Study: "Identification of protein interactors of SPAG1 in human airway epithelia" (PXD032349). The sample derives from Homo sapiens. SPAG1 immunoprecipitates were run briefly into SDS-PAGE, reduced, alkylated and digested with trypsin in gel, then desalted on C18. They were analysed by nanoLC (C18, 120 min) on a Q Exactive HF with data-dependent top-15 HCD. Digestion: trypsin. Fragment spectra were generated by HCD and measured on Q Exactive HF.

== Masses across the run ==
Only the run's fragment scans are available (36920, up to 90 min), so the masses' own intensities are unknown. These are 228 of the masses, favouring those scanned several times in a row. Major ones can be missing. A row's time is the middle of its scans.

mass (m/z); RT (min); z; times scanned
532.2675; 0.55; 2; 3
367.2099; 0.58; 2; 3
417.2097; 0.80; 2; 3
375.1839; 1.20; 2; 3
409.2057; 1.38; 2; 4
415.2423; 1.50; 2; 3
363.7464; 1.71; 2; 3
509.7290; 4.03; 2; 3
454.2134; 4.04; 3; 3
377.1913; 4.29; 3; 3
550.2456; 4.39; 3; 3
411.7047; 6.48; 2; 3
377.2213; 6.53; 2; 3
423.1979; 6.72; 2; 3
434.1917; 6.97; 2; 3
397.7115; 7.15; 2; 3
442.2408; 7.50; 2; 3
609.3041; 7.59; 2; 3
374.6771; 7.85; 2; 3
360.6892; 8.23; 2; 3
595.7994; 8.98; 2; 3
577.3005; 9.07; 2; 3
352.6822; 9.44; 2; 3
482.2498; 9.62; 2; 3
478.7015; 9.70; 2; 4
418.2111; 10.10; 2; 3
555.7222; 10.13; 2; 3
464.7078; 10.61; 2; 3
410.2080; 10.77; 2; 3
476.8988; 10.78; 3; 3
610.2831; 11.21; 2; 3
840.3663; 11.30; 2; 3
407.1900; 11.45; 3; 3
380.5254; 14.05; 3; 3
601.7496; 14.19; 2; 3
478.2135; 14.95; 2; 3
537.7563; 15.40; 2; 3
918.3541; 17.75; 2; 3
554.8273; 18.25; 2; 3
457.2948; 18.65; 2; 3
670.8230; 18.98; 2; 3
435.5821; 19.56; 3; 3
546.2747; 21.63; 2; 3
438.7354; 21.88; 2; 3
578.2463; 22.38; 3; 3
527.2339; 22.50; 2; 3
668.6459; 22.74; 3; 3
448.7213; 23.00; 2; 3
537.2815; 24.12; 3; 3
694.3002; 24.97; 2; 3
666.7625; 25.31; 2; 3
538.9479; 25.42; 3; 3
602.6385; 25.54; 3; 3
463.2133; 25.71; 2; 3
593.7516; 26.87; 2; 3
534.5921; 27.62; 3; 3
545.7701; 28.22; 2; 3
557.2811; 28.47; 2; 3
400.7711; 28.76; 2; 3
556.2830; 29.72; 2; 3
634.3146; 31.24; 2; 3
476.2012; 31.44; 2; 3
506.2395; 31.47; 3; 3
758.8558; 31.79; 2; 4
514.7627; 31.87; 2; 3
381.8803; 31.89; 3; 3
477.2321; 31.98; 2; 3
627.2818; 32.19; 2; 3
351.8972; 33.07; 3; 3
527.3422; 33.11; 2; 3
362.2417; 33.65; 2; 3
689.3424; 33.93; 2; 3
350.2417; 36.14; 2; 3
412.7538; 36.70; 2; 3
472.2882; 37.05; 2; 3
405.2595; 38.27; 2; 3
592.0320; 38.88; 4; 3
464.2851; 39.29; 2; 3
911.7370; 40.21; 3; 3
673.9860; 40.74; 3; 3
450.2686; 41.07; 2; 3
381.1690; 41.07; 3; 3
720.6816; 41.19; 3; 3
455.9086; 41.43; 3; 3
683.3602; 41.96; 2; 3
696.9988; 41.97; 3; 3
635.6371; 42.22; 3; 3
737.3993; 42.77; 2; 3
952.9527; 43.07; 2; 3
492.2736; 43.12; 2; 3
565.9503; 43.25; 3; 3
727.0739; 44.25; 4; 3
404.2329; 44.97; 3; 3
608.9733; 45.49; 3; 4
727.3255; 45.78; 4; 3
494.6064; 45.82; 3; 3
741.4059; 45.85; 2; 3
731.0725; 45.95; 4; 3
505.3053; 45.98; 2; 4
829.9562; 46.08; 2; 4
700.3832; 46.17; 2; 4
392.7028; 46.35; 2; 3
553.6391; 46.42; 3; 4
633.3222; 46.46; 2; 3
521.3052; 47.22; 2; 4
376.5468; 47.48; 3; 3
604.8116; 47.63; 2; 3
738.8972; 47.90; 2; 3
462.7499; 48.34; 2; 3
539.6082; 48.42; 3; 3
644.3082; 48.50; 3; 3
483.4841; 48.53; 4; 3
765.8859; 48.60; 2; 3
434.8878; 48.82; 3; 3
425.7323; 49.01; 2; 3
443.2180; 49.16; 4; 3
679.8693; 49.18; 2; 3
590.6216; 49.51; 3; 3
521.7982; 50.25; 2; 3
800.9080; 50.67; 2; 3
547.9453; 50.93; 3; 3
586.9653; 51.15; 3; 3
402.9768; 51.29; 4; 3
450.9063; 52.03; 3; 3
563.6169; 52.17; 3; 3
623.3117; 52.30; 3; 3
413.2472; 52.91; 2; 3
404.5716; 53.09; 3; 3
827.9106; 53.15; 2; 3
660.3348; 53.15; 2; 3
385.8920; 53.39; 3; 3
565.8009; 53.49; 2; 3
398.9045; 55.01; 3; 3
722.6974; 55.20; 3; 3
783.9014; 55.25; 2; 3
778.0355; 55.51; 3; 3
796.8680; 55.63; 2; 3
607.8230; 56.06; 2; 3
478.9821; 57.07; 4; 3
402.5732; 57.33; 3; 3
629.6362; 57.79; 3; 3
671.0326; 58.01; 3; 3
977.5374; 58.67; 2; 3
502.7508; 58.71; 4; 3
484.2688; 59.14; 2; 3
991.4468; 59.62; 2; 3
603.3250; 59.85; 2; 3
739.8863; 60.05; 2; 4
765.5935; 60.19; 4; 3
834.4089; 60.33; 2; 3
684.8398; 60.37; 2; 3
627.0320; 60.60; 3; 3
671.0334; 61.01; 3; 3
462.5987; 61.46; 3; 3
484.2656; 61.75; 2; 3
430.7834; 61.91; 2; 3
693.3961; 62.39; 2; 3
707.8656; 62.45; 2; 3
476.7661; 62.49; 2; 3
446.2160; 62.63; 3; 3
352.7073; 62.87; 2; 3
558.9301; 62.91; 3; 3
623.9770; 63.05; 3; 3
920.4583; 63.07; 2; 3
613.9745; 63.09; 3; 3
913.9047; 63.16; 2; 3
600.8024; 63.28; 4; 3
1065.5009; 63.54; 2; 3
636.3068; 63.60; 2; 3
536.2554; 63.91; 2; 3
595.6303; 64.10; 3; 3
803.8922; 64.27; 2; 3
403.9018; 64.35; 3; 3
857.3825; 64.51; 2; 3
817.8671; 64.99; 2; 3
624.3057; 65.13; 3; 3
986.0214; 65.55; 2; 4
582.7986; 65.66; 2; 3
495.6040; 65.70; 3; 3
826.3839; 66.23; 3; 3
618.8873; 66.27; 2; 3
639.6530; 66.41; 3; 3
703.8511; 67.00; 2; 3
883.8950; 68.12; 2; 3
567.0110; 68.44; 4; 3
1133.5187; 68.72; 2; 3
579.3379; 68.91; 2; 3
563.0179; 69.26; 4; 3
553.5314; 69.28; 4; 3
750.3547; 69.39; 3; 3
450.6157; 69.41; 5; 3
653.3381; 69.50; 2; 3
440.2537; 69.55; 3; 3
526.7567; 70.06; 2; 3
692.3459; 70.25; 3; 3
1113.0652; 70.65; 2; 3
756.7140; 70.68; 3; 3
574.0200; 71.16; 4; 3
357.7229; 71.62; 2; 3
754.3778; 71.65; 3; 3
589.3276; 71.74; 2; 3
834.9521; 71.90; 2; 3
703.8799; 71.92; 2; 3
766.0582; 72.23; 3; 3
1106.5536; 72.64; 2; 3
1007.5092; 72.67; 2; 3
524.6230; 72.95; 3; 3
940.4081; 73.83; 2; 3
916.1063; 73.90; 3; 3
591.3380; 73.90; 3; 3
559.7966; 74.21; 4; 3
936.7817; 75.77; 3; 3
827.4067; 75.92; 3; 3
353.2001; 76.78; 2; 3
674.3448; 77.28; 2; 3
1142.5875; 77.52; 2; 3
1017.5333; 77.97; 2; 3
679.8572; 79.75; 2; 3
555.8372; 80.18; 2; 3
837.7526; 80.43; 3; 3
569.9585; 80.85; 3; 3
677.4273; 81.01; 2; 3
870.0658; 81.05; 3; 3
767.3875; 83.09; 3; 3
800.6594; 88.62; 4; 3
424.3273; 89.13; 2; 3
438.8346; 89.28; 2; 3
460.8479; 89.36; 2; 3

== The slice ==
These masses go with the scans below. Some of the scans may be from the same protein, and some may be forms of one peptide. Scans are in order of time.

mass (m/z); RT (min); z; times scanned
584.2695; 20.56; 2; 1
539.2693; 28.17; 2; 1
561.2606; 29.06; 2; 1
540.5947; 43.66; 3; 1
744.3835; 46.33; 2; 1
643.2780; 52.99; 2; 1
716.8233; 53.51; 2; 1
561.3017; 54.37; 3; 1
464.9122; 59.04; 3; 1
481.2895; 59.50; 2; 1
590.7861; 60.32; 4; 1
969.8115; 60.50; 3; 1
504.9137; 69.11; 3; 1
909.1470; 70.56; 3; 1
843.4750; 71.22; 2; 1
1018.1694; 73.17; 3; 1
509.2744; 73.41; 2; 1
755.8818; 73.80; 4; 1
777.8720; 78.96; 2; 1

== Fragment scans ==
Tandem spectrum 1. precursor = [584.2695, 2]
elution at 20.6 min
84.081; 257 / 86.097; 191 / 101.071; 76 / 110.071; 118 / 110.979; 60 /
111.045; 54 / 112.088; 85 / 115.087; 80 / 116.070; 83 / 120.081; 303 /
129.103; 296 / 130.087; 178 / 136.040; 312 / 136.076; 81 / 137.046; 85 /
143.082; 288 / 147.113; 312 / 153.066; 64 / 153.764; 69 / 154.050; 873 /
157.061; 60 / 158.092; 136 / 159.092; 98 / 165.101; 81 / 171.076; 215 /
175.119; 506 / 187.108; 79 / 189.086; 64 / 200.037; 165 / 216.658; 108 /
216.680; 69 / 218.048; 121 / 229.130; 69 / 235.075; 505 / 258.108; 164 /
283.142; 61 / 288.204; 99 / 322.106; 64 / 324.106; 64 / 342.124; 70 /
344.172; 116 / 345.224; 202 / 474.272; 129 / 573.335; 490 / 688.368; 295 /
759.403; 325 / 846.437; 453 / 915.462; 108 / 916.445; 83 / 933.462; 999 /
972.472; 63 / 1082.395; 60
Peptide call: SM(ox)SSADVEVAR
Estimated probability: 99%
Peak identities: 933.462 y9 | 175.119 y1 | 235.075 b2 | 573.335 y5 | 846.437 y8 | 759.403 y7 | 688.368 y6 | 171.076 b2-CH4SO | 345.224 y3 | 258.108 b3-CH4SO | 158.092 y1-NH3 | 474.272 y4 | 915.462 y9-H2O | 112.088 immonium R-NH3 | 916.445 y9-NH3 | 229.130 y2-NH3 | 322.106 b3

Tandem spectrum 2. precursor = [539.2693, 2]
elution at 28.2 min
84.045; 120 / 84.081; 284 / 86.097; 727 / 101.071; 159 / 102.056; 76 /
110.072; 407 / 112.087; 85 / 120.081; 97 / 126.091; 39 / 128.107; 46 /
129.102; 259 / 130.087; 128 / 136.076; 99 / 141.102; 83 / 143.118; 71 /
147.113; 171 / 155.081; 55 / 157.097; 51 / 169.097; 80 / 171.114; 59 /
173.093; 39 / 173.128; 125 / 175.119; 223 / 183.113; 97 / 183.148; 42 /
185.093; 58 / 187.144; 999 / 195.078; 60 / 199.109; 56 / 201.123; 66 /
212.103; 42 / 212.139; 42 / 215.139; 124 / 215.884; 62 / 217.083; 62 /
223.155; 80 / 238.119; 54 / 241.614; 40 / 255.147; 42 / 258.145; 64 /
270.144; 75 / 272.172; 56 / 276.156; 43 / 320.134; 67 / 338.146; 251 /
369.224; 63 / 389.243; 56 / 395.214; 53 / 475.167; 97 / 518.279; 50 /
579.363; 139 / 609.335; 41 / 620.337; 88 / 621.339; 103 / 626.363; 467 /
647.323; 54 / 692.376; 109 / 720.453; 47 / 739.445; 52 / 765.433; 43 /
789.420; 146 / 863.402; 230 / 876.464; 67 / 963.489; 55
Peptide call: TLSEEEIEK
Estimated probability: 99%
Peak identities: 187.144 a2 | 86.097 immonium L/I | 84.081 immonium K-NH3 | 129.102 y1-H2O | 863.402 y7 | 147.113 y1 | 130.087 y1-NH3 | 215.139 b2 | 84.045 immonium E-H2O | 475.167 internal SEEE | 102.056 immonium E | 258.145 y2-H2O | 389.243 y3 | 647.323 y5 | 518.279 y4 | 276.156 y2

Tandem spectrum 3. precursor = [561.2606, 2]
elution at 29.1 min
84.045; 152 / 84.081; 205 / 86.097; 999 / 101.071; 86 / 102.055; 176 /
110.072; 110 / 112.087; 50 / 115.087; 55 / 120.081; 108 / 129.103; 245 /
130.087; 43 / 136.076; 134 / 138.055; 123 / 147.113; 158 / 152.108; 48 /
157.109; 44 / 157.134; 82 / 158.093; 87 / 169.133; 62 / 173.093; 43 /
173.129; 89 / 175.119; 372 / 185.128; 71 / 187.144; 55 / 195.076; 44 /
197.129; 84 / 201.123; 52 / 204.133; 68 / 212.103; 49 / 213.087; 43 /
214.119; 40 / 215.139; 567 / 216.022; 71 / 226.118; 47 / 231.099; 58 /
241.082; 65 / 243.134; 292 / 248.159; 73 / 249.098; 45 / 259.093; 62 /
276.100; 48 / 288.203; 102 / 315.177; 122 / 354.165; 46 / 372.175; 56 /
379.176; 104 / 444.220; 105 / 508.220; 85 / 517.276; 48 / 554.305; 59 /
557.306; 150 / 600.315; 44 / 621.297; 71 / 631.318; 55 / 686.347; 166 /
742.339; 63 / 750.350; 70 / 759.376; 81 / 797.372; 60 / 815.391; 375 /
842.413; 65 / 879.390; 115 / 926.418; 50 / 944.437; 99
Peptide call: LEEELEGM(ox)R
Estimated probability: 99%
Peak identities: 86.097 immonium L/I | 215.139 a2 | 815.391 y7-CH4SO | 175.119 y1 | 243.134 b2 | 102.055 immonium E | 686.347 y6-CH4SO | 84.045 immonium E-H2O | 557.306 y5-CH4SO | 315.177 y3-CH4SO | 879.390 y7 | 444.220 y4-CH4SO | 379.176 y3 | 944.437 y8-CH4SO | 158.093 y1-NH3 | 508.220 y4 | 621.297 y5 | 750.350 y6 | 372.175 b3 | 112.087 immonium R-NH3 | 354.165 b3-H2O | 157.109 y1-H2O

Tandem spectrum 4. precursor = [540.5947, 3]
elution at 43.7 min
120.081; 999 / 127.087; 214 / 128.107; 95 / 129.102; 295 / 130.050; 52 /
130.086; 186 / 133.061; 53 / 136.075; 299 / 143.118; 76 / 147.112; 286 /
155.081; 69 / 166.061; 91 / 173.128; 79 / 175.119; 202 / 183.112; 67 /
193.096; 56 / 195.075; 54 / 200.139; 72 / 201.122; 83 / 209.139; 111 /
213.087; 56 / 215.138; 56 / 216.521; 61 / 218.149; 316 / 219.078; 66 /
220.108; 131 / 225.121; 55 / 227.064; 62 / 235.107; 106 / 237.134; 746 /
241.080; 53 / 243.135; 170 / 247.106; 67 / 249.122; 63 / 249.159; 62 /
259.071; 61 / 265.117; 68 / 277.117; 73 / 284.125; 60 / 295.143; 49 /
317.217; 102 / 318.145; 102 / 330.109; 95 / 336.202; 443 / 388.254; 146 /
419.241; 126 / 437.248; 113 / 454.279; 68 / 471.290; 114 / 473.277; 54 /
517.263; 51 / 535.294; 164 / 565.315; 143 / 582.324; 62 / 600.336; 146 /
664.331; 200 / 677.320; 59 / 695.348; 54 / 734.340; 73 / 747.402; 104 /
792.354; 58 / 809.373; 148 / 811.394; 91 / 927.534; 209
Peptide call: VHVTQEDFEM(ox)AVAK
Estimated probability: 99%
Peak identities: 120.081 immonium F | 237.134 b2 | 336.202 b3 | 218.149 y2 | 129.102 y1-H2O | 147.112 y1 | 664.331 y6 | 130.086 y1-NH3 | 535.294 y5 | 809.373 b7 | 388.254 y4 | 600.336 y6-CH4SO | 419.241 b4-H2O | 471.290 y5-CH4SO | 437.248 b4 | 209.139 a2 | 747.402 y7-CH4SO | 317.217 y3 | 318.145 internal M(ox)AV | 811.394 y7 | 201.122 y2-NH3 | 277.117 internal FE | 200.139 y2-H2O | 219.078 internal M(ox)A | 249.122 internal FE-CO | 677.320 b6-NH3 | 792.354 b7-NH3

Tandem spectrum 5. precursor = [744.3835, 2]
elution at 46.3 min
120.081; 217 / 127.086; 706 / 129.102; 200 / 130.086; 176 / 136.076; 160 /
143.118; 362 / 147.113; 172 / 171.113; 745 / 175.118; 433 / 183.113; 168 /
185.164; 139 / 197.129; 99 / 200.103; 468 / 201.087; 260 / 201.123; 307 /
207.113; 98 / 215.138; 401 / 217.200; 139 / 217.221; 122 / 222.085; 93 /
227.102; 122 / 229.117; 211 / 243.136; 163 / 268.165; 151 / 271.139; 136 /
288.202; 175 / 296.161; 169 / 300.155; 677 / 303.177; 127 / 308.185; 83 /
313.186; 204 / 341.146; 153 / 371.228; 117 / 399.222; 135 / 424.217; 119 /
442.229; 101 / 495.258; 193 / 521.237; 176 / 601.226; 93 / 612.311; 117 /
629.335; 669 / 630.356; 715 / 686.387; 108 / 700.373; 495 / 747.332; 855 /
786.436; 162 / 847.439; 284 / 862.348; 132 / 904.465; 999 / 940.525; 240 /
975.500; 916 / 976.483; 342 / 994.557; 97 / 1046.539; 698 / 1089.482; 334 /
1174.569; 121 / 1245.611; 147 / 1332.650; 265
Peptide call: ELAQAAGFAPQTGAR
Estimated probability: 99%
Peak identities: 904.465 y9 | 975.500 y10 | 1046.539 y11 | 629.335 y6 | 700.373 y7 | 200.103 internal AAG | 175.118 y1 | 215.138 a2 | 847.439 y8 | 120.081 immonium F | 313.186 internal LAQ | 495.258 b5-H2O | 296.161 b3-H2O | 243.136 b2 | 271.139 internal AQA | 303.177 y3 | 424.217 y8++ | 612.311 y6-NH3 | 442.229 b4

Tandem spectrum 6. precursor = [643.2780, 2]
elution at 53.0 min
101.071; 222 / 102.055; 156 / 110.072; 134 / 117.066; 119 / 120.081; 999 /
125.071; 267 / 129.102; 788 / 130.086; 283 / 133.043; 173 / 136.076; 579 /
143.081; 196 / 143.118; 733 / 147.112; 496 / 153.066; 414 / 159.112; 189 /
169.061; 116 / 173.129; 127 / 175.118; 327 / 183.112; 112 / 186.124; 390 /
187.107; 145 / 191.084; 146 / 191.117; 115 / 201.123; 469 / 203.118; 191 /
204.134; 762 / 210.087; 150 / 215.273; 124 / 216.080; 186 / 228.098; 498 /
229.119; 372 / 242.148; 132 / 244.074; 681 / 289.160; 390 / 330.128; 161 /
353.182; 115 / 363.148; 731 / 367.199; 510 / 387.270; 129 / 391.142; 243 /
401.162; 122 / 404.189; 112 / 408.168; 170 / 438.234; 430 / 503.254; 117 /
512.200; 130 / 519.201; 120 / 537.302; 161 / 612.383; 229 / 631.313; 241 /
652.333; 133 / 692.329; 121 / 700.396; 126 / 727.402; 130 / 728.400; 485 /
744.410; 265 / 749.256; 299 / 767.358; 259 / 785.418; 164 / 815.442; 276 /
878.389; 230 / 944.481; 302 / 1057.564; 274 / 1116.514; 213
Peptide call: (+26)-C(cam)GFQDDVAYGK
Estimated probability: 90%
Peak identities: 120.081 immonium F | 129.102 y1-H2O | 204.134 y2 | 363.148 a3 | 244.074 b2 | 136.076 immonium Y | 367.199 y3 | 147.112 y1 | 438.234 y4 | 186.124 y2-H2O | 749.256 b6 | 130.086 y1-NH3 | 767.358 y7 | 391.142 b3 | 878.389 y8-NH3 | 101.071 immonium Q | 216.080 a2 | 133.043 immonium C(cam) | 330.128 internal DDV | 537.302 y5 | 187.107 y2-NH3 | 652.333 y6 | 519.201 b4

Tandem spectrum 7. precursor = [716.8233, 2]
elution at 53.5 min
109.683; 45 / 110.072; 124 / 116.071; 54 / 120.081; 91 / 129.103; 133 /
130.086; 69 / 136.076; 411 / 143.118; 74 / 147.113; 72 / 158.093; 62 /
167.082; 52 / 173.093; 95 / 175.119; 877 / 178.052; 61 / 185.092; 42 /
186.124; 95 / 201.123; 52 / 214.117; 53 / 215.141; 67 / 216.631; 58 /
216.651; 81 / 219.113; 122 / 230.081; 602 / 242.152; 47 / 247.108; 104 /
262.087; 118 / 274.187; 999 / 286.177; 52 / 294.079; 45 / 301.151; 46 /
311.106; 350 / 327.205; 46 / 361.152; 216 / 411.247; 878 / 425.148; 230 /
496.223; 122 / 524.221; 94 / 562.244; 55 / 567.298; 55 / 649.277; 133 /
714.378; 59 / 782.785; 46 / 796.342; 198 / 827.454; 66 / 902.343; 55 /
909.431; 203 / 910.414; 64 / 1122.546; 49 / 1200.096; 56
Peptide call: YM(ox)NVLFSC(triox)HVR
Estimated probability: 90%
Peak identities: 274.187 y2 | 411.247 y3 | 175.119 y1 | 136.076 immonium Y | 311.106 b2 | 425.148 b3 | 361.152 b3-CH4SO | 909.431 y7 | 796.342 y6 | 649.277 y5 | 110.072 immonium H | 496.223 a4 | 262.087 internal M(ox)N | 247.108 b2-CH4SO | 186.124 internal NV-CO | 524.221 b4 | 120.081 immonium F | 158.093 y1-NH3 | 562.244 y4 | 214.117 internal NV | 1122.546 y9 | 327.205 internal NVL

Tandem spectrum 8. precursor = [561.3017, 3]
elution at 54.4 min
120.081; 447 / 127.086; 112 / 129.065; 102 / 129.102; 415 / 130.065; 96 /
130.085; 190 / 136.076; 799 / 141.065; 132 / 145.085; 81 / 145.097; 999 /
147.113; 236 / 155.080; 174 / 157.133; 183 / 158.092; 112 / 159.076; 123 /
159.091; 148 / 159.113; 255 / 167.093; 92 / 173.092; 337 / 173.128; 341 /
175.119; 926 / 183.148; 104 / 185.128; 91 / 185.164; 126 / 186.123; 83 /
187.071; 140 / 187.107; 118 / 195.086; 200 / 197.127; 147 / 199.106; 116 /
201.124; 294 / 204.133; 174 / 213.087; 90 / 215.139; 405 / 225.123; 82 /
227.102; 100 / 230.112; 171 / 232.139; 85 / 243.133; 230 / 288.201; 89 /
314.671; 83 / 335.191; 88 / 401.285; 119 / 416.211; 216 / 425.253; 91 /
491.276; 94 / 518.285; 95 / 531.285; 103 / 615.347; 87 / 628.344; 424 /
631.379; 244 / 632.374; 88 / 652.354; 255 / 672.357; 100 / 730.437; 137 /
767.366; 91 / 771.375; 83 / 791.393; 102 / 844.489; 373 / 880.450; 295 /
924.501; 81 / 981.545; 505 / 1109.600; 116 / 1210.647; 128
Peptide call: TAGEITQHNVTELLR
Estimated probability: 99%
Peak identities: 145.097 a2 | 175.119 y1 | 981.545 y8 | 844.489 y7 | 173.092 b2 | 631.379 y5 | 155.080 b2-H2O | 230.112 b3 | 730.437 y6 | 1210.647 y10 | 401.285 y3 | 1109.600 y9 | 158.092 y1-NH3 | 491.276 y8++ | 288.201 y2

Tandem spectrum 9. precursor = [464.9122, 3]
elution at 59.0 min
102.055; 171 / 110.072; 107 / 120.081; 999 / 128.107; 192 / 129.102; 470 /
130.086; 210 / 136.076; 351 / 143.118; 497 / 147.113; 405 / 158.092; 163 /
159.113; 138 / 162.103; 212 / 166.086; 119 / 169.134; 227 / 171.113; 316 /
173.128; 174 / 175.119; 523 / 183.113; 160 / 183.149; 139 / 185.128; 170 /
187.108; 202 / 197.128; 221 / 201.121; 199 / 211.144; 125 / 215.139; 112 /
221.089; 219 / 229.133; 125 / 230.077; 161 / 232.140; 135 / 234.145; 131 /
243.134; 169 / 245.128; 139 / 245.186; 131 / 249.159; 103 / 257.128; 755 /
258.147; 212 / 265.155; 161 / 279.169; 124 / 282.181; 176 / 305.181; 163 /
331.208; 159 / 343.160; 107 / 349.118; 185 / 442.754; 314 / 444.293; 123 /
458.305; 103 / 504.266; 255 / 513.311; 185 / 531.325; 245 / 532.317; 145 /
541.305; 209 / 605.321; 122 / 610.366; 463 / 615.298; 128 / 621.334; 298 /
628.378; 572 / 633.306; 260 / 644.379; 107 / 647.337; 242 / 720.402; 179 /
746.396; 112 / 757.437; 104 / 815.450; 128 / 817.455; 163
Peptide call: NSM(ox)IALVDNLASK as its M+1 isotope
Estimated probability: 99%
Peak identities: 129.102 y1-H2O | 147.113 y1 | 647.337 y6 | 258.147 y5-NH3++ | 130.086 y1-NH3 | 201.121 y4-NH3++ | 513.311 y10-H2O++ | 349.118 b3 | 305.181 y3 | 532.317 y5 | 234.145 y2 | 746.396 y7

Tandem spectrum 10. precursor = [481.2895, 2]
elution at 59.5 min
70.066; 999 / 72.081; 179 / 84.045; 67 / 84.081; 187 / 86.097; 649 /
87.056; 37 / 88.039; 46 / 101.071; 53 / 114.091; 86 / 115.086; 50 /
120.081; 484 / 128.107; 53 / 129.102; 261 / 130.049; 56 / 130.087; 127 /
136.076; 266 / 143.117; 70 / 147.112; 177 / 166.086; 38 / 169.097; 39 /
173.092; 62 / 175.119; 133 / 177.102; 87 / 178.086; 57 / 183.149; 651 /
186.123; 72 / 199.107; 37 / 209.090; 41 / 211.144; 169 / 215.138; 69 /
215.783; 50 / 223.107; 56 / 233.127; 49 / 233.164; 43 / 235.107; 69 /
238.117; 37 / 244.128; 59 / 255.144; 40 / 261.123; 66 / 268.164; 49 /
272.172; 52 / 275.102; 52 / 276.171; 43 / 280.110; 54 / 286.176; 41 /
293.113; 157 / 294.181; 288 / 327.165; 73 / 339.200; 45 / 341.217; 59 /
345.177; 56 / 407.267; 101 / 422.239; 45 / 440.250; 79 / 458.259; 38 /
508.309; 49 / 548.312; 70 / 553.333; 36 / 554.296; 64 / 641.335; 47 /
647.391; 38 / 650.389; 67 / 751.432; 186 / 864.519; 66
Peptide call: PLTAATLFK
Estimated probability: 99%
Peak identities: 70.066 immonium P | 183.149 a2 | 86.097 immonium L/I | 120.081 immonium F | 294.181 y2 | 129.102 y1-H2O | 84.081 immonium K-NH3 | 751.432 y7 | 147.112 y1 | 211.144 b2 | 130.087 y1-NH3 | 407.267 y3 | 215.138 internal LT | 650.389 y6 | 864.519 y8 | 173.092 internal TA | 244.128 internal TAA | 345.177 internal TAAT | 268.164 internal LTA-H2O | 508.309 y4 | 276.171 y2-H2O | 286.176 internal LTA

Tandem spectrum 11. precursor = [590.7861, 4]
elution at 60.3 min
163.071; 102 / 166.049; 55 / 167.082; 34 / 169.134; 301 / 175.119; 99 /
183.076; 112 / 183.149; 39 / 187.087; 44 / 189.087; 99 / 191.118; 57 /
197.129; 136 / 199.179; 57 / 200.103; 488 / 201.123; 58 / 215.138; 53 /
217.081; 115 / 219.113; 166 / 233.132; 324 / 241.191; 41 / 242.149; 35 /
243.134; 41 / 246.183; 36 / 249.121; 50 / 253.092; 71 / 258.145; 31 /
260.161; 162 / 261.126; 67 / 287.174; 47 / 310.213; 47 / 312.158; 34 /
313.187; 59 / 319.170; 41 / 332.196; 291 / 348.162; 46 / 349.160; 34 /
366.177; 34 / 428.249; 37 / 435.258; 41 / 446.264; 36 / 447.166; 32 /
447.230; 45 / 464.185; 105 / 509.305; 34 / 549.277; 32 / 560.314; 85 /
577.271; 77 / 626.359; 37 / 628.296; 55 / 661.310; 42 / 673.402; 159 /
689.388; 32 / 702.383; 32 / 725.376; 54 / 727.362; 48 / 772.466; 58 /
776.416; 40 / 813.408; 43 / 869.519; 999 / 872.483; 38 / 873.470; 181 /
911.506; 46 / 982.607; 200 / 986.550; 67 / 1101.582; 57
Peptide call: M(ox)ISEFTWPNHDLPSDKEAVK
Estimated probability: 99%
Peak identities: 233.132 a2 | 873.470 y8 | 197.129 b2-CH4SO | 261.126 b2 | 986.550 y9 | 1101.582 y10 | 725.376 y13++ | 348.162 b3 | 776.416 y7 | 428.249 y4-H2O | 246.183 y2 | 446.264 y4 | 689.388 y6
Probably mixed in: AQLPVLLQSGR (2+), giving 175.119 y1 | 200.103 b2 | 313.187 b3 | 447.230 y4 | 560.314 y5 | 673.402 y6 | 772.466 y7 | 869.519 y8 | 982.607 y9

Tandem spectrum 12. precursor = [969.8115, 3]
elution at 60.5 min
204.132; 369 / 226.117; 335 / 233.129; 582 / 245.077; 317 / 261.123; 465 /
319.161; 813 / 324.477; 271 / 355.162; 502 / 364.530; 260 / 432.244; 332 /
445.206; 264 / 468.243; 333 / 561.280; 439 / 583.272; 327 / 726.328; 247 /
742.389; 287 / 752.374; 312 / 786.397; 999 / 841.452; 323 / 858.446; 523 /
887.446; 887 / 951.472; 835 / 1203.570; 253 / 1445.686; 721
Peptide call: IVQTYHVNM(ox)AGTNPYTTITPQEIN(deam)GK
Estimated probability: 90%
Peak identities: 786.397 y7 | 887.446 y8 | 319.161 y3 | 1445.686 b13 | 233.129 internal PY-CO | 355.162 internal PQE | 261.123 internal PY | 561.280 y5 | 204.132 y2 | 226.117 internal PQ | 468.243 internal PQEI | 432.244 y4 | 583.272 internal PQEIN(deam) | 841.452 b7 | 742.389 b6

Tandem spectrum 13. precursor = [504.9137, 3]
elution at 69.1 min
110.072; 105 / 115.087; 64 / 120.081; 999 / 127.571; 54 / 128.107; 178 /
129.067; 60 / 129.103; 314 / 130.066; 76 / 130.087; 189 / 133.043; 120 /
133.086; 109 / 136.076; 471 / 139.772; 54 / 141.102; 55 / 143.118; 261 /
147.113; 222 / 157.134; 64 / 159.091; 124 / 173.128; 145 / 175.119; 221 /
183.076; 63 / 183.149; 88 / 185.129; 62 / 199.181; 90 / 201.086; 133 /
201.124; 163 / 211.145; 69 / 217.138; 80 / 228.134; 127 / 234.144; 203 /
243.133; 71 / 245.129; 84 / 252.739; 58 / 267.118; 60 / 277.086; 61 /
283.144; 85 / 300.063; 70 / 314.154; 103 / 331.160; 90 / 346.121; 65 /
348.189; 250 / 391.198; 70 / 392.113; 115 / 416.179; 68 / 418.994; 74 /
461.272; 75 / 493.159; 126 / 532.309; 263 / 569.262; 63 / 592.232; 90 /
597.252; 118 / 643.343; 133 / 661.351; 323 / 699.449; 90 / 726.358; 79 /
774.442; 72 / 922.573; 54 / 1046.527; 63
Peptide call: VTDEM(ox)FLEALNSK
Estimated probability: 99%
Peak identities: 120.081 immonium F | 661.351 y6 | 129.103 y1-H2O | 532.309 y5 | 348.189 y3 | 147.113 y1 | 234.144 y2 | 130.087 y1-NH3 | 201.124 b2 | 173.128 a2 | 643.343 y6-H2O | 201.086 internal EA | 228.134 internal LN | 493.159 internal TDEM(ox) | 392.113 internal DEM(ox) | 592.232 b5 | 331.160 y3-NH3 | 461.272 y4 | 774.442 y7 | 243.133 internal LE | 157.134 internal AL-CO | 183.076 internal EA-H2O | 185.129 internal AL | 277.086 internal EM(ox)

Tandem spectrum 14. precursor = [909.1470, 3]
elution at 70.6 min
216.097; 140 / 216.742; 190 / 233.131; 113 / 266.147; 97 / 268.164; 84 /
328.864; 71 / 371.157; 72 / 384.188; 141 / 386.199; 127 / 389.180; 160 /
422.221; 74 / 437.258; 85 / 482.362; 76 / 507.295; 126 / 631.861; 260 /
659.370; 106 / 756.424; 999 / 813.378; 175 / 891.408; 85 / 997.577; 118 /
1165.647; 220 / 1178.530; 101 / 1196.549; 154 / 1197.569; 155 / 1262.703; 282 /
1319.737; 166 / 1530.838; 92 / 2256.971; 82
Peptide call: SGAVAGGPDTPSAQPLGPPALQPGPGLSTK
Estimated probability: 90%
Peak identities: 756.424 y8 | 1262.703 y13 | 631.861 y13++ | 1165.647 y12 | 813.378 b10 | 1319.737 y14 | 1196.549 b14 | 384.188 internal PSAQ | 216.097 b3 | 386.199 b5 | 507.295 internal PPALQ | 997.577 y10 | 659.370 y7 | 1178.530 b14-H2O | 266.147 internal PPA | 268.164 internal PLG | 371.157 internal GPDT

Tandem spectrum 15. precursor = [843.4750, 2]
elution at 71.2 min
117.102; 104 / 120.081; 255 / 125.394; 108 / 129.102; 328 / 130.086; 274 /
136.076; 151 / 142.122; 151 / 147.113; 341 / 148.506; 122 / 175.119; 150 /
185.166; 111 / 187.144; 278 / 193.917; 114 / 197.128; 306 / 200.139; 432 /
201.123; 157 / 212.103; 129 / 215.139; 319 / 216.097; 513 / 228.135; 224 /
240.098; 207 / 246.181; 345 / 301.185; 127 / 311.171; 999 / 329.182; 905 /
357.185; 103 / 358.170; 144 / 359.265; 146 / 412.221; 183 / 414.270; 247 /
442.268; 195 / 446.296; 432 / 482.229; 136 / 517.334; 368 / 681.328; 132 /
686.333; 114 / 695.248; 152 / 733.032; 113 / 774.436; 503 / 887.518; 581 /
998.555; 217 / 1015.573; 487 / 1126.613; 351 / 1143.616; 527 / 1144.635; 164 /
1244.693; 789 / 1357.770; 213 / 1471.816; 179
Peptide call: ITNLTQQLEQASIVK
Estimated probability: 99%
Peak identities: 311.171 b3-H2O | 329.182 b3 | 1244.693 y11 | 887.518 y8 | 216.097 internal TN | 774.436 y7 | 1015.573 y9 | 446.296 y4 | 200.139 internal NL-CO | 517.334 y5 | 1126.613 y10-NH3 | 246.181 y2 | 147.113 y1 | 129.102 y1-H2O | 215.139 b2 | 197.128 b2-H2O | 187.144 a2 | 130.086 y1-NH3 | 414.270 a4 | 228.135 internal NL | 998.555 y9-NH3 | 1357.770 y12 | 442.268 b4 | 1471.816 y13 | 201.123 internal SI | 359.265 y3 | 358.170 internal TQQ | 301.185 a3

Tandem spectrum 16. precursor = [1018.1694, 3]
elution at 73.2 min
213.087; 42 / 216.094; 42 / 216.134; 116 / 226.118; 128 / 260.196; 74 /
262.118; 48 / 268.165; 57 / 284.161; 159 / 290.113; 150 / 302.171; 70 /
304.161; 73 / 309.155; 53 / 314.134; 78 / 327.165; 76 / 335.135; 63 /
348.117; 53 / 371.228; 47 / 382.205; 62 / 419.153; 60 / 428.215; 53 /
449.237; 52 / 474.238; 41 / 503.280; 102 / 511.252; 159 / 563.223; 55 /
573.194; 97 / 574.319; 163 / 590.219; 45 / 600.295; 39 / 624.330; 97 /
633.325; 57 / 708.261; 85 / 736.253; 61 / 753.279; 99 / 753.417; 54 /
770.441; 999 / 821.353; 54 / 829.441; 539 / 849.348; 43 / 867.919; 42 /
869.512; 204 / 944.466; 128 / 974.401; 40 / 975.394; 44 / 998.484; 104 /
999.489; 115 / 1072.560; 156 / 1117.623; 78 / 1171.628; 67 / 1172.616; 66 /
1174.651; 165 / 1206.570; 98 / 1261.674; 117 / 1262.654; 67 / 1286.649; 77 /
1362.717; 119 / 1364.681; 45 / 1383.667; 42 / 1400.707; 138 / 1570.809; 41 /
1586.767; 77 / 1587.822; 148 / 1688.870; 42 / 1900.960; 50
Peptide call: AW(diox)EGNYLASKPDTPQTSGTFVPVANELK
Estimated probability: 90%
Peak identities: 770.441 y7 | 869.512 y8 | 1174.651 y11 | 574.319 y5 | 511.252 internal PVANE | 290.113 b2 | 1587.822 y15 | 226.118 internal PQ | 1362.717 y13 | 1261.674 y12 | 216.134 internal SK | 503.280 y4 | 753.279 b6 | 573.194 b5-NH3 | 624.330 internal PVANEL | 314.134 internal PDT | 1117.623 y10 | 327.165 internal TPQ | 260.196 y2 | 335.135 internal GNY | 382.205 internal PVAN | 736.253 b6-NH3 | 419.153 b3 | 268.165 internal PVA | 753.417 y7-NH3 | 309.155 internal TPQ-H2O | 428.215 internal SKPD | 348.117 internal W(diox)E | 1900.960 y18 | 262.118 a2 | 371.228 y3-H2O | 590.219 b5 | 849.348 b7-NH3 | 213.087 internal PD | 1688.870 y16 | 1570.809 y15-NH3

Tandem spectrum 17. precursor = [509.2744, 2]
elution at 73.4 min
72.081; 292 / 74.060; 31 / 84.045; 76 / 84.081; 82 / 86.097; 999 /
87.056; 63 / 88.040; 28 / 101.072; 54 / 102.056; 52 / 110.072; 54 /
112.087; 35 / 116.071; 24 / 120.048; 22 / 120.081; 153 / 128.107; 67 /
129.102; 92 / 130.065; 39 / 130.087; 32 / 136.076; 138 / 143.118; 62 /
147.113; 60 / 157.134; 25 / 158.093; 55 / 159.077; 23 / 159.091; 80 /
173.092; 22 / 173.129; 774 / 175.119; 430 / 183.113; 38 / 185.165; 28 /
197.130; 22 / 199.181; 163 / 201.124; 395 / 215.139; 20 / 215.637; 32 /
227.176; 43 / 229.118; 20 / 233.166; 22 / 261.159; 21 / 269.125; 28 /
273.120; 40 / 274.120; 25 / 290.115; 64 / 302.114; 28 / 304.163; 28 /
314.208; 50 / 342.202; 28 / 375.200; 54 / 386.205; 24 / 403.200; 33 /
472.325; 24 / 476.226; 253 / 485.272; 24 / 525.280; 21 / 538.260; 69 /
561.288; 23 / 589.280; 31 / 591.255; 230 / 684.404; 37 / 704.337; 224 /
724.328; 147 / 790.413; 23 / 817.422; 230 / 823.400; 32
Peptide call: SLLLDWDR
Estimated probability: 99%
Peak identities: 86.097 immonium L/I | 173.129 a2 | 175.119 y1 | 201.124 b2 | 476.226 y3 | 591.255 y4 | 817.422 y6 | 704.337 y5 | 199.181 internal LL-CO | 159.091 immonium W | 158.093 y1-NH3 | 314.208 b3 | 227.176 internal LL | 273.120 y2-NH3 | 183.113 b2-H2O | 112.087 immonium R-NH3 | 88.040 immonium D | 342.202 internal LLD | 302.114 internal DW | 274.120 internal DW-CO | 229.118 internal LD
Probably mixed in: AAM(ox)IWIVGEYAER (3+), giving 290.115 b3 | 304.163 y2 | 375.200 y3 | 403.200 b4 | 538.260 y4 | 589.280 b5 | 724.328 y6 | 823.400 y7

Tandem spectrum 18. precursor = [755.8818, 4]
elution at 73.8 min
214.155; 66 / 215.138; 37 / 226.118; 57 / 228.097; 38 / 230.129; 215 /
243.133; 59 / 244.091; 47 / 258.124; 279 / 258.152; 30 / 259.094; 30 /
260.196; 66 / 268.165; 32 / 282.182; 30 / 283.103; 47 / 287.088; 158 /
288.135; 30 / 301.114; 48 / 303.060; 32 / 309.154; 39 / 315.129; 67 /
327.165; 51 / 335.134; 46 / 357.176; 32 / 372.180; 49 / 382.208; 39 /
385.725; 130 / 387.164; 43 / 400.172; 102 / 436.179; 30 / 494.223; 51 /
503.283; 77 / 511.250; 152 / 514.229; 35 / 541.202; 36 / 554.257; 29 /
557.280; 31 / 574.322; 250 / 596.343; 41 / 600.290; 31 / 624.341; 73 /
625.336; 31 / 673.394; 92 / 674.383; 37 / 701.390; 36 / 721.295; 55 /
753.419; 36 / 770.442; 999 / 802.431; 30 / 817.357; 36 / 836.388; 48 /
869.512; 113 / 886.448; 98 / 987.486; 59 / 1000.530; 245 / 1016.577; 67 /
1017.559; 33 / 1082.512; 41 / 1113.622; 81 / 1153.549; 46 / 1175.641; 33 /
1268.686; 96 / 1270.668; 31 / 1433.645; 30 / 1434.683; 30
Against scan 16, the neutral mass is about 31.99 Da lighter. The peaks in common include scan 16's y2, y4, y5, y7 and y8. Shifted by that mass: that scan's b2 to 258.124, b3 to 387.164, b6 to 721.295.
Peptide call: AWEGNYLASKPDTPQTSGTFVPVANELK
Estimated probability: 90%
Peak identities: 770.442 y7 | 258.124 b2 | 574.322 y5 | 230.129 a2 | 511.250 internal PVANE | 385.725 y7++ | 869.512 y8 | 673.394 y6 | 503.283 y4 | 1016.577 y9 | 315.129 internal ANE | 260.196 y2 | 243.133 internal EL | 226.118 internal PQ | 721.295 b6 | 327.165 internal TPQ | 301.114 internal EGN | 244.091 internal NE | 283.103 internal EGN-H2O | 335.134 internal GNY | 387.164 b3 | 309.154 internal TPQ-H2O | 382.208 internal PVAN | 215.138 internal EL-CO | 541.202 b5-NH3 | 753.419 y7-NH3 | 817.357 b7-NH3 | 357.176 internal NEL | 268.165 internal PVA | 600.290 b11-H2O++

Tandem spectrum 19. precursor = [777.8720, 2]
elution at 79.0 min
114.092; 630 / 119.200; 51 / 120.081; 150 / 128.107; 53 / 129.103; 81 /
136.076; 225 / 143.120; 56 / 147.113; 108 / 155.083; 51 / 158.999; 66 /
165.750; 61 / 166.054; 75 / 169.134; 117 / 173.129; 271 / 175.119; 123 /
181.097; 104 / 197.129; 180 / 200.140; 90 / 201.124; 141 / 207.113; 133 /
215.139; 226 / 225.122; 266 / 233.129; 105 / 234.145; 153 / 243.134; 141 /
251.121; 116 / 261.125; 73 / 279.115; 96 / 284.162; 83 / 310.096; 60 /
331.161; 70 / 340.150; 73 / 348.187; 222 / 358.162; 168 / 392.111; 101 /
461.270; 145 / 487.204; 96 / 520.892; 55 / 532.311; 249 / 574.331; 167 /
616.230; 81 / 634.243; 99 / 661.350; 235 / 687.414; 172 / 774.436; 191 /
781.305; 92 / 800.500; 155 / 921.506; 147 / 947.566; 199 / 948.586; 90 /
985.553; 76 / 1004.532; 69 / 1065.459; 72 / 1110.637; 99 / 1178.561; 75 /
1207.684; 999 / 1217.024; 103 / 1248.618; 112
Compared with scan 13, the neutral mass is about 42.01 Da heavier. Shared peaks include that scan's y1, y2, y3, y4, y5, y6 and y7. Shifted by that mass: that scan's b2 to 243.134, b5 to 634.243.
Peptide call: (ac)-VTDEM(ox)FLEALNSK
Estimated probability: 85%
Peak identities: 114.092 a1 | 225.122 b2-H2O | 532.311 y5 | 661.350 y6 | 215.139 a2 | 348.187 y3 | 774.436 y7 | 358.162 b3 | 234.145 y2 | 120.081 immonium F | 921.506 y8 | 461.270 y4 | 243.134 b2 | 1248.618 y11-CH4SO | 147.113 y1 | 392.111 internal DEM(ox) | 634.243 b5 | 487.204 b4 | 781.305 b6 | 129.103 y1-H2O | 616.230 b5-H2O | 340.150 b3-H2O | 331.161 y3-NH3

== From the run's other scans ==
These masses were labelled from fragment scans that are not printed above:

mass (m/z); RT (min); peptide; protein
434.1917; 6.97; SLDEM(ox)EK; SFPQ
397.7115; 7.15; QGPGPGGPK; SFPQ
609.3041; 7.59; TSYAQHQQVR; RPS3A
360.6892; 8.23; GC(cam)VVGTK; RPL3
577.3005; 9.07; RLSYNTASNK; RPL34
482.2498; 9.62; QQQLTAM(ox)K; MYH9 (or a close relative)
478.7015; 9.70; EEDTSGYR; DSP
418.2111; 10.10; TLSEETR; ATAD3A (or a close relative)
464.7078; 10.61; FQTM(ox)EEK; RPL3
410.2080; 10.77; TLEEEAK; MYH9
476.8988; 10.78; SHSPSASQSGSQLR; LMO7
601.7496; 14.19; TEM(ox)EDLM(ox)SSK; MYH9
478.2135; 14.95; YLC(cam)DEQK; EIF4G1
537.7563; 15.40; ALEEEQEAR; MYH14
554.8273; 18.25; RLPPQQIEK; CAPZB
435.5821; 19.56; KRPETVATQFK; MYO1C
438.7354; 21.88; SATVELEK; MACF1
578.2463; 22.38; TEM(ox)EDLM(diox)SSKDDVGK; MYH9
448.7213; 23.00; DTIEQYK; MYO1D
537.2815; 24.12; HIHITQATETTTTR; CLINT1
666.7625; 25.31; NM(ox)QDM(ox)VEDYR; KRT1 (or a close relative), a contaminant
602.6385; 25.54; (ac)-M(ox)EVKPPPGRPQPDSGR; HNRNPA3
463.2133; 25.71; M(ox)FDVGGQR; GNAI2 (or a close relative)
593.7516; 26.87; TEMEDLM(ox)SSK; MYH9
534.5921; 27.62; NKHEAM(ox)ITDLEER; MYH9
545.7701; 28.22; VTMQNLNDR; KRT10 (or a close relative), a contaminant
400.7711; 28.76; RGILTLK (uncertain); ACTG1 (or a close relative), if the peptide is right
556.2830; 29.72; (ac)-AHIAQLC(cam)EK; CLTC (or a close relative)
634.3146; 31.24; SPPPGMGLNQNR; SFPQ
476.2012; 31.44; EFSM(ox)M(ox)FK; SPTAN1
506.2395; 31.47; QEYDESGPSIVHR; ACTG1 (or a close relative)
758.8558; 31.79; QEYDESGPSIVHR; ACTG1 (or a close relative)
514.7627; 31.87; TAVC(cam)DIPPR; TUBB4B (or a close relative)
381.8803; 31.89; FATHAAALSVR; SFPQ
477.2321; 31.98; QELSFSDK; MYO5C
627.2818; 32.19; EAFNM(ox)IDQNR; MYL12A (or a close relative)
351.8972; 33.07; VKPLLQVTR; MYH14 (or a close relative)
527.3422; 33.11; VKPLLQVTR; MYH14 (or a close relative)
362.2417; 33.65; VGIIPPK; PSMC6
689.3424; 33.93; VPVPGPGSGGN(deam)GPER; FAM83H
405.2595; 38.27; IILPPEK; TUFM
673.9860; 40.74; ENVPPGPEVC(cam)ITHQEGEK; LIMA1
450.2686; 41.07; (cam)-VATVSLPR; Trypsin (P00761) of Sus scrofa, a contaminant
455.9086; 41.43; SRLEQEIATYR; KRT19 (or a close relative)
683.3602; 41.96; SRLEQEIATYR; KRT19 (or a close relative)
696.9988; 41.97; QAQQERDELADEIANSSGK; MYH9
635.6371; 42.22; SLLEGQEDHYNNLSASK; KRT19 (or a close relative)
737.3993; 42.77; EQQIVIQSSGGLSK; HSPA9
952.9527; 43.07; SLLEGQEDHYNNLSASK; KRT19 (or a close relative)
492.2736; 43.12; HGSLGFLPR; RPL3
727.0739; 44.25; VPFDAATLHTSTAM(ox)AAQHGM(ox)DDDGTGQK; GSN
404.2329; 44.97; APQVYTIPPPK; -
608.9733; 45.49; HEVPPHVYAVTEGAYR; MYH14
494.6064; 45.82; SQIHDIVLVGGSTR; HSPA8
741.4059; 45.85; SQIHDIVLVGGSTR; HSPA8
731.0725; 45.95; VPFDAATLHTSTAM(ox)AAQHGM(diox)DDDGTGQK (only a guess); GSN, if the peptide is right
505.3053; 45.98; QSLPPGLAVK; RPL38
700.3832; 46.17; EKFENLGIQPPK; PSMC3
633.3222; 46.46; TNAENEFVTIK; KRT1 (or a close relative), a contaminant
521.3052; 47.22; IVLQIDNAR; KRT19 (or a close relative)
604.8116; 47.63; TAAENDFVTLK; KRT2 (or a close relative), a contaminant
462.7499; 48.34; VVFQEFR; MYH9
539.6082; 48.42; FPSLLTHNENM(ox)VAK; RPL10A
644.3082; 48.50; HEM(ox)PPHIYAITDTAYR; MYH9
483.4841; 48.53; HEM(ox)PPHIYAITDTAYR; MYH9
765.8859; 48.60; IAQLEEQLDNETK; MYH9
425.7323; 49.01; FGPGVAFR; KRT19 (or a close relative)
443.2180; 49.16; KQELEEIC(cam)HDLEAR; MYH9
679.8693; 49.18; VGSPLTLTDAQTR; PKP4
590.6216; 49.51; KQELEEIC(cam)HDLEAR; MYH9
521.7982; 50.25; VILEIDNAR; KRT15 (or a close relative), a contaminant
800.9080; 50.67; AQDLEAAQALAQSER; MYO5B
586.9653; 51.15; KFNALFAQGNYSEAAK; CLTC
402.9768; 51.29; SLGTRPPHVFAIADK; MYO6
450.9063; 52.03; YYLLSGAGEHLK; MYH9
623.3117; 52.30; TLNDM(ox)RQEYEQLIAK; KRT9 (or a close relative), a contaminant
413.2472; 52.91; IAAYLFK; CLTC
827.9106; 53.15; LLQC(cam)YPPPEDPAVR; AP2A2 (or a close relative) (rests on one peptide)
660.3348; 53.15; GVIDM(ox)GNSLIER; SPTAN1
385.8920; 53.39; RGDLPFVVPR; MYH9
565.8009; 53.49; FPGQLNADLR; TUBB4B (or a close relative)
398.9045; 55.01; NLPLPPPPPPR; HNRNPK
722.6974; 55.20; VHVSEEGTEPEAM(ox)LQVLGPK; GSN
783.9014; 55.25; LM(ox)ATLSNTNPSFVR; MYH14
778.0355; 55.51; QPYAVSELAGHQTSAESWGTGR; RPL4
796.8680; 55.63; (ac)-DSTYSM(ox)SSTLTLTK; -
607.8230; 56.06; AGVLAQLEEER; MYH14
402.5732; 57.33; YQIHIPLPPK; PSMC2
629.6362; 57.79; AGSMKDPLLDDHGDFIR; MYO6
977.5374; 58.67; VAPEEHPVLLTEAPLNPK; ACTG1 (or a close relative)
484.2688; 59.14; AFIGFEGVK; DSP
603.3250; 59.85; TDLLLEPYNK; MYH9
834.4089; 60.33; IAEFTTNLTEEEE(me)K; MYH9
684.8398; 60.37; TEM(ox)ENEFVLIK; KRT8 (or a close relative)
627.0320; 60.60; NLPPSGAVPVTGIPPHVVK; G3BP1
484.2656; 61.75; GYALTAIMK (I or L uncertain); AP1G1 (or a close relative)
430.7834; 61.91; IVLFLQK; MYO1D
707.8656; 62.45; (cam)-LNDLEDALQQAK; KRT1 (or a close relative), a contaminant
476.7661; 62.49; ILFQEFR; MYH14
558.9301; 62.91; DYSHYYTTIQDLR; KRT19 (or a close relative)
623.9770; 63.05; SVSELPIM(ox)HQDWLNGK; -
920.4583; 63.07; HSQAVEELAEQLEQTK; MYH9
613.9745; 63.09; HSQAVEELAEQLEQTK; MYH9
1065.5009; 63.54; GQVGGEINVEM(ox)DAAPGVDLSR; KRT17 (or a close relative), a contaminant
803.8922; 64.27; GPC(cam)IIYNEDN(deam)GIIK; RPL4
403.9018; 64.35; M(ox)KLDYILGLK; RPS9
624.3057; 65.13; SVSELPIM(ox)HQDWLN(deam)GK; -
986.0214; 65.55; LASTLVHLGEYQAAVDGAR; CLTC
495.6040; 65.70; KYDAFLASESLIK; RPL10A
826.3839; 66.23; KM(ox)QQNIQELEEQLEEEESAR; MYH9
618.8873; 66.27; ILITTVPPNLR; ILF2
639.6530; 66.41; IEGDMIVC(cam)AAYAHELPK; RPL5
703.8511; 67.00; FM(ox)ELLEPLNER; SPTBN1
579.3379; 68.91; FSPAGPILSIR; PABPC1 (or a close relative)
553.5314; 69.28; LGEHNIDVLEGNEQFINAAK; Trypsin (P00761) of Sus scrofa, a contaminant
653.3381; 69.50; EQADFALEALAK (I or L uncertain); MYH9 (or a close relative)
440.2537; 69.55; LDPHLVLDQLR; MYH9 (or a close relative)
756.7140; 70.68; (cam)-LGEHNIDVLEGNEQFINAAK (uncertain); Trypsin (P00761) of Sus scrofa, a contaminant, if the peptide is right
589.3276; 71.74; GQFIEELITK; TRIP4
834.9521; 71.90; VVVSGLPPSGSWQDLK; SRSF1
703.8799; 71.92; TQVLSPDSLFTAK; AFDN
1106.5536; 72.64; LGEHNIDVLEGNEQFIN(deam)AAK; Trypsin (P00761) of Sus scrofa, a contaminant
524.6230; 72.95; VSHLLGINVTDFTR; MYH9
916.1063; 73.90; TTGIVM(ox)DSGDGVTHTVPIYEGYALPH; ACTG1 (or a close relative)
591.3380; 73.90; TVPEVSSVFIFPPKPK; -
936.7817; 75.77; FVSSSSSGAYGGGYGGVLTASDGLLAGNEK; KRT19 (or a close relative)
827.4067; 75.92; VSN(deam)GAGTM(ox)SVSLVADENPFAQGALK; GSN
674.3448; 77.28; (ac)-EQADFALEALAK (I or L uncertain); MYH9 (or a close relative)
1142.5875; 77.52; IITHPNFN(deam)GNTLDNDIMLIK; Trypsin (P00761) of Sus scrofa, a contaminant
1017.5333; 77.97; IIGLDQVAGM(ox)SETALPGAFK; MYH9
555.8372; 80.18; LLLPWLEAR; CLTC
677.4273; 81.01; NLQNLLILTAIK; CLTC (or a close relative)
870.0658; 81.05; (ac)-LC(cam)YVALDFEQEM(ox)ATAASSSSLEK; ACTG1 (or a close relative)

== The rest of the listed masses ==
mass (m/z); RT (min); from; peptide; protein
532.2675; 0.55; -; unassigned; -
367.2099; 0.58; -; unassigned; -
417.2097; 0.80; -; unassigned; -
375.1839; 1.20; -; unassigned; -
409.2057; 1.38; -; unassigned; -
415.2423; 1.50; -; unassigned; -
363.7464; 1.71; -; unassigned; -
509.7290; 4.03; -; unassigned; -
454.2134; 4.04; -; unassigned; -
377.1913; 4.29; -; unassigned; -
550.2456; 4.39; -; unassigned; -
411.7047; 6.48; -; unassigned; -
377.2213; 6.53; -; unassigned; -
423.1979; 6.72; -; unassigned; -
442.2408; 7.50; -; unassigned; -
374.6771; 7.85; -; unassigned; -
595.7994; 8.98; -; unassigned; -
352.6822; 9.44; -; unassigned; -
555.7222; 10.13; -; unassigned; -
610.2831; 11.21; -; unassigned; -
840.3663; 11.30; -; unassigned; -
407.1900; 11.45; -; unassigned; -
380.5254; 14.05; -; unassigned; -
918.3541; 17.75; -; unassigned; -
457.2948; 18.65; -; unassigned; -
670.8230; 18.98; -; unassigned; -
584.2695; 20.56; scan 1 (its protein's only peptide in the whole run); SM(ox)SSADVEVAR; BAIAP2 (rests on one peptide)
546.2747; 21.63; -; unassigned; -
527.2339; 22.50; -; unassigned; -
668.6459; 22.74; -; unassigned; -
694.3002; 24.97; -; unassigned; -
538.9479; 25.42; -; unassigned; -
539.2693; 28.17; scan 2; TLSEEEIEK; NAT1
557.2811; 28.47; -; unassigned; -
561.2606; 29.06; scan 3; LEEELEGM(ox)R; DSP
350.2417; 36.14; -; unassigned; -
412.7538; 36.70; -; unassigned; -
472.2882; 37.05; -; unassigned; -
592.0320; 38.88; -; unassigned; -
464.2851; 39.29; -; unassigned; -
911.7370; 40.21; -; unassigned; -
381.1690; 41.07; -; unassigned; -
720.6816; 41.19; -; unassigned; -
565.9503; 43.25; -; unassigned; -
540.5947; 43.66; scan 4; VHVTQEDFEM(ox)AVAK; PSMC5
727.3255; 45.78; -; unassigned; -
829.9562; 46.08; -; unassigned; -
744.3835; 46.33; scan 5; ELAQAAGFAPQTGAR; DNAAF3
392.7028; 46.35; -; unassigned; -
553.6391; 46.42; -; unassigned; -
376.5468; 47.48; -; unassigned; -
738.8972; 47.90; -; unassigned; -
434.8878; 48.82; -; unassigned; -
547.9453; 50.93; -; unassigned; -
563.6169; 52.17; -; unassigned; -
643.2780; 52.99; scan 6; (+26)-C(cam)GFQDDVAYGK; MYO1D
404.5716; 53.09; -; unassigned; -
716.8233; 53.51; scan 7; YM(ox)NVLFSC(triox)HVR; MYO1D
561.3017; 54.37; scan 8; TAGEITQHNVTELLR; DNAAF3
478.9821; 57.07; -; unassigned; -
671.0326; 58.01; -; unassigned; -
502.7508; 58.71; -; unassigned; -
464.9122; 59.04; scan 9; NSM(ox)IALVDNLASK as its M+1 isotope; MYO1D
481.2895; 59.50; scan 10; PLTAATLFK; MYO1D
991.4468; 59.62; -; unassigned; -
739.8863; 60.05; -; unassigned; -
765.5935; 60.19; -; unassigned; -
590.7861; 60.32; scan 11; M(ox)ISEFTWPNHDLPSDKEAVK; MYO1D
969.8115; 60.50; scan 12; IVQTYHVNM(ox)AGTNPYTTITPQEIN(deam)GK; ACTN1
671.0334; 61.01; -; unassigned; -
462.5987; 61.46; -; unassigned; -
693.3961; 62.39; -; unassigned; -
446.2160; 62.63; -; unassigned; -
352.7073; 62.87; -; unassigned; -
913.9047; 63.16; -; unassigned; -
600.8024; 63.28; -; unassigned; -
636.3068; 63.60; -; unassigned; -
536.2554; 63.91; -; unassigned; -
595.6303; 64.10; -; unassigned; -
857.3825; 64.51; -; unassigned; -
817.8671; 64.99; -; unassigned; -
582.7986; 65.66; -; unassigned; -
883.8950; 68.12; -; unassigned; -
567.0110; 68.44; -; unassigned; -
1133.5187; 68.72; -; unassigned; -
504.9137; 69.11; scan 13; VTDEM(ox)FLEALNSK; MYO1D
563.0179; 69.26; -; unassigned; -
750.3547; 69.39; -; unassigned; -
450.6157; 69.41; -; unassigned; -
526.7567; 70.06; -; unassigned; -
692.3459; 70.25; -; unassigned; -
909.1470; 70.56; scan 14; SGAVAGGPDTPSAQPLGPPALQPGPGLSTK; FARP2
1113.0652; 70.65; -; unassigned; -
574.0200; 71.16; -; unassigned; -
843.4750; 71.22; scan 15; ITNLTQQLEQASIVK; DSP
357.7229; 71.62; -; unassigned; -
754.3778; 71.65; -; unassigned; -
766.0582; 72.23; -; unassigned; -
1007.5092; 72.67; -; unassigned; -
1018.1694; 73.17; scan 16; AW(diox)EGNYLASKPDTPQTSGTFVPVANELK; MYO1D
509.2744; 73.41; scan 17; SLLLDWDR; TOP3B
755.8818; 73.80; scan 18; AWEGNYLASKPDTPQTSGTFVPVANELK; MYO1D
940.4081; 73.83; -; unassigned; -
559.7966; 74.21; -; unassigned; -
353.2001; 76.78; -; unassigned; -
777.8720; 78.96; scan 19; (ac)-VTDEM(ox)FLEALNSK; MYO1D
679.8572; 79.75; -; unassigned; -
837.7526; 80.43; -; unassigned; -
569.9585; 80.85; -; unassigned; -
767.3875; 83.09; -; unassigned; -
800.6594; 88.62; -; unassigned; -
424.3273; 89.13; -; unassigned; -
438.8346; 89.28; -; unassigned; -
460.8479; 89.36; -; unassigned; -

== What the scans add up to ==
- Scans 3 and 15: 2 peptides of Desmoplakin (DSP, P15924). These scans cover residues 1594-1602 and 1612-1626 of its 2871 residues.
- Scans 5 and 8: 2 peptides of Dynein axonemal assembly factor 3 (DNAAF3, Q8N9W5). These scans cover residues 305-319 and 432-446 of its 541 residues.
- Scans 6, 7, 9, 10, 11, 13, 16, 18 and 19: 7 peptides of Unconventional myosin-Id (MYO1D, O94832). These scans cover residues 466-478, 561-582, 641-660, 666-676, 822-849 and 854-864 of its 1006 residues.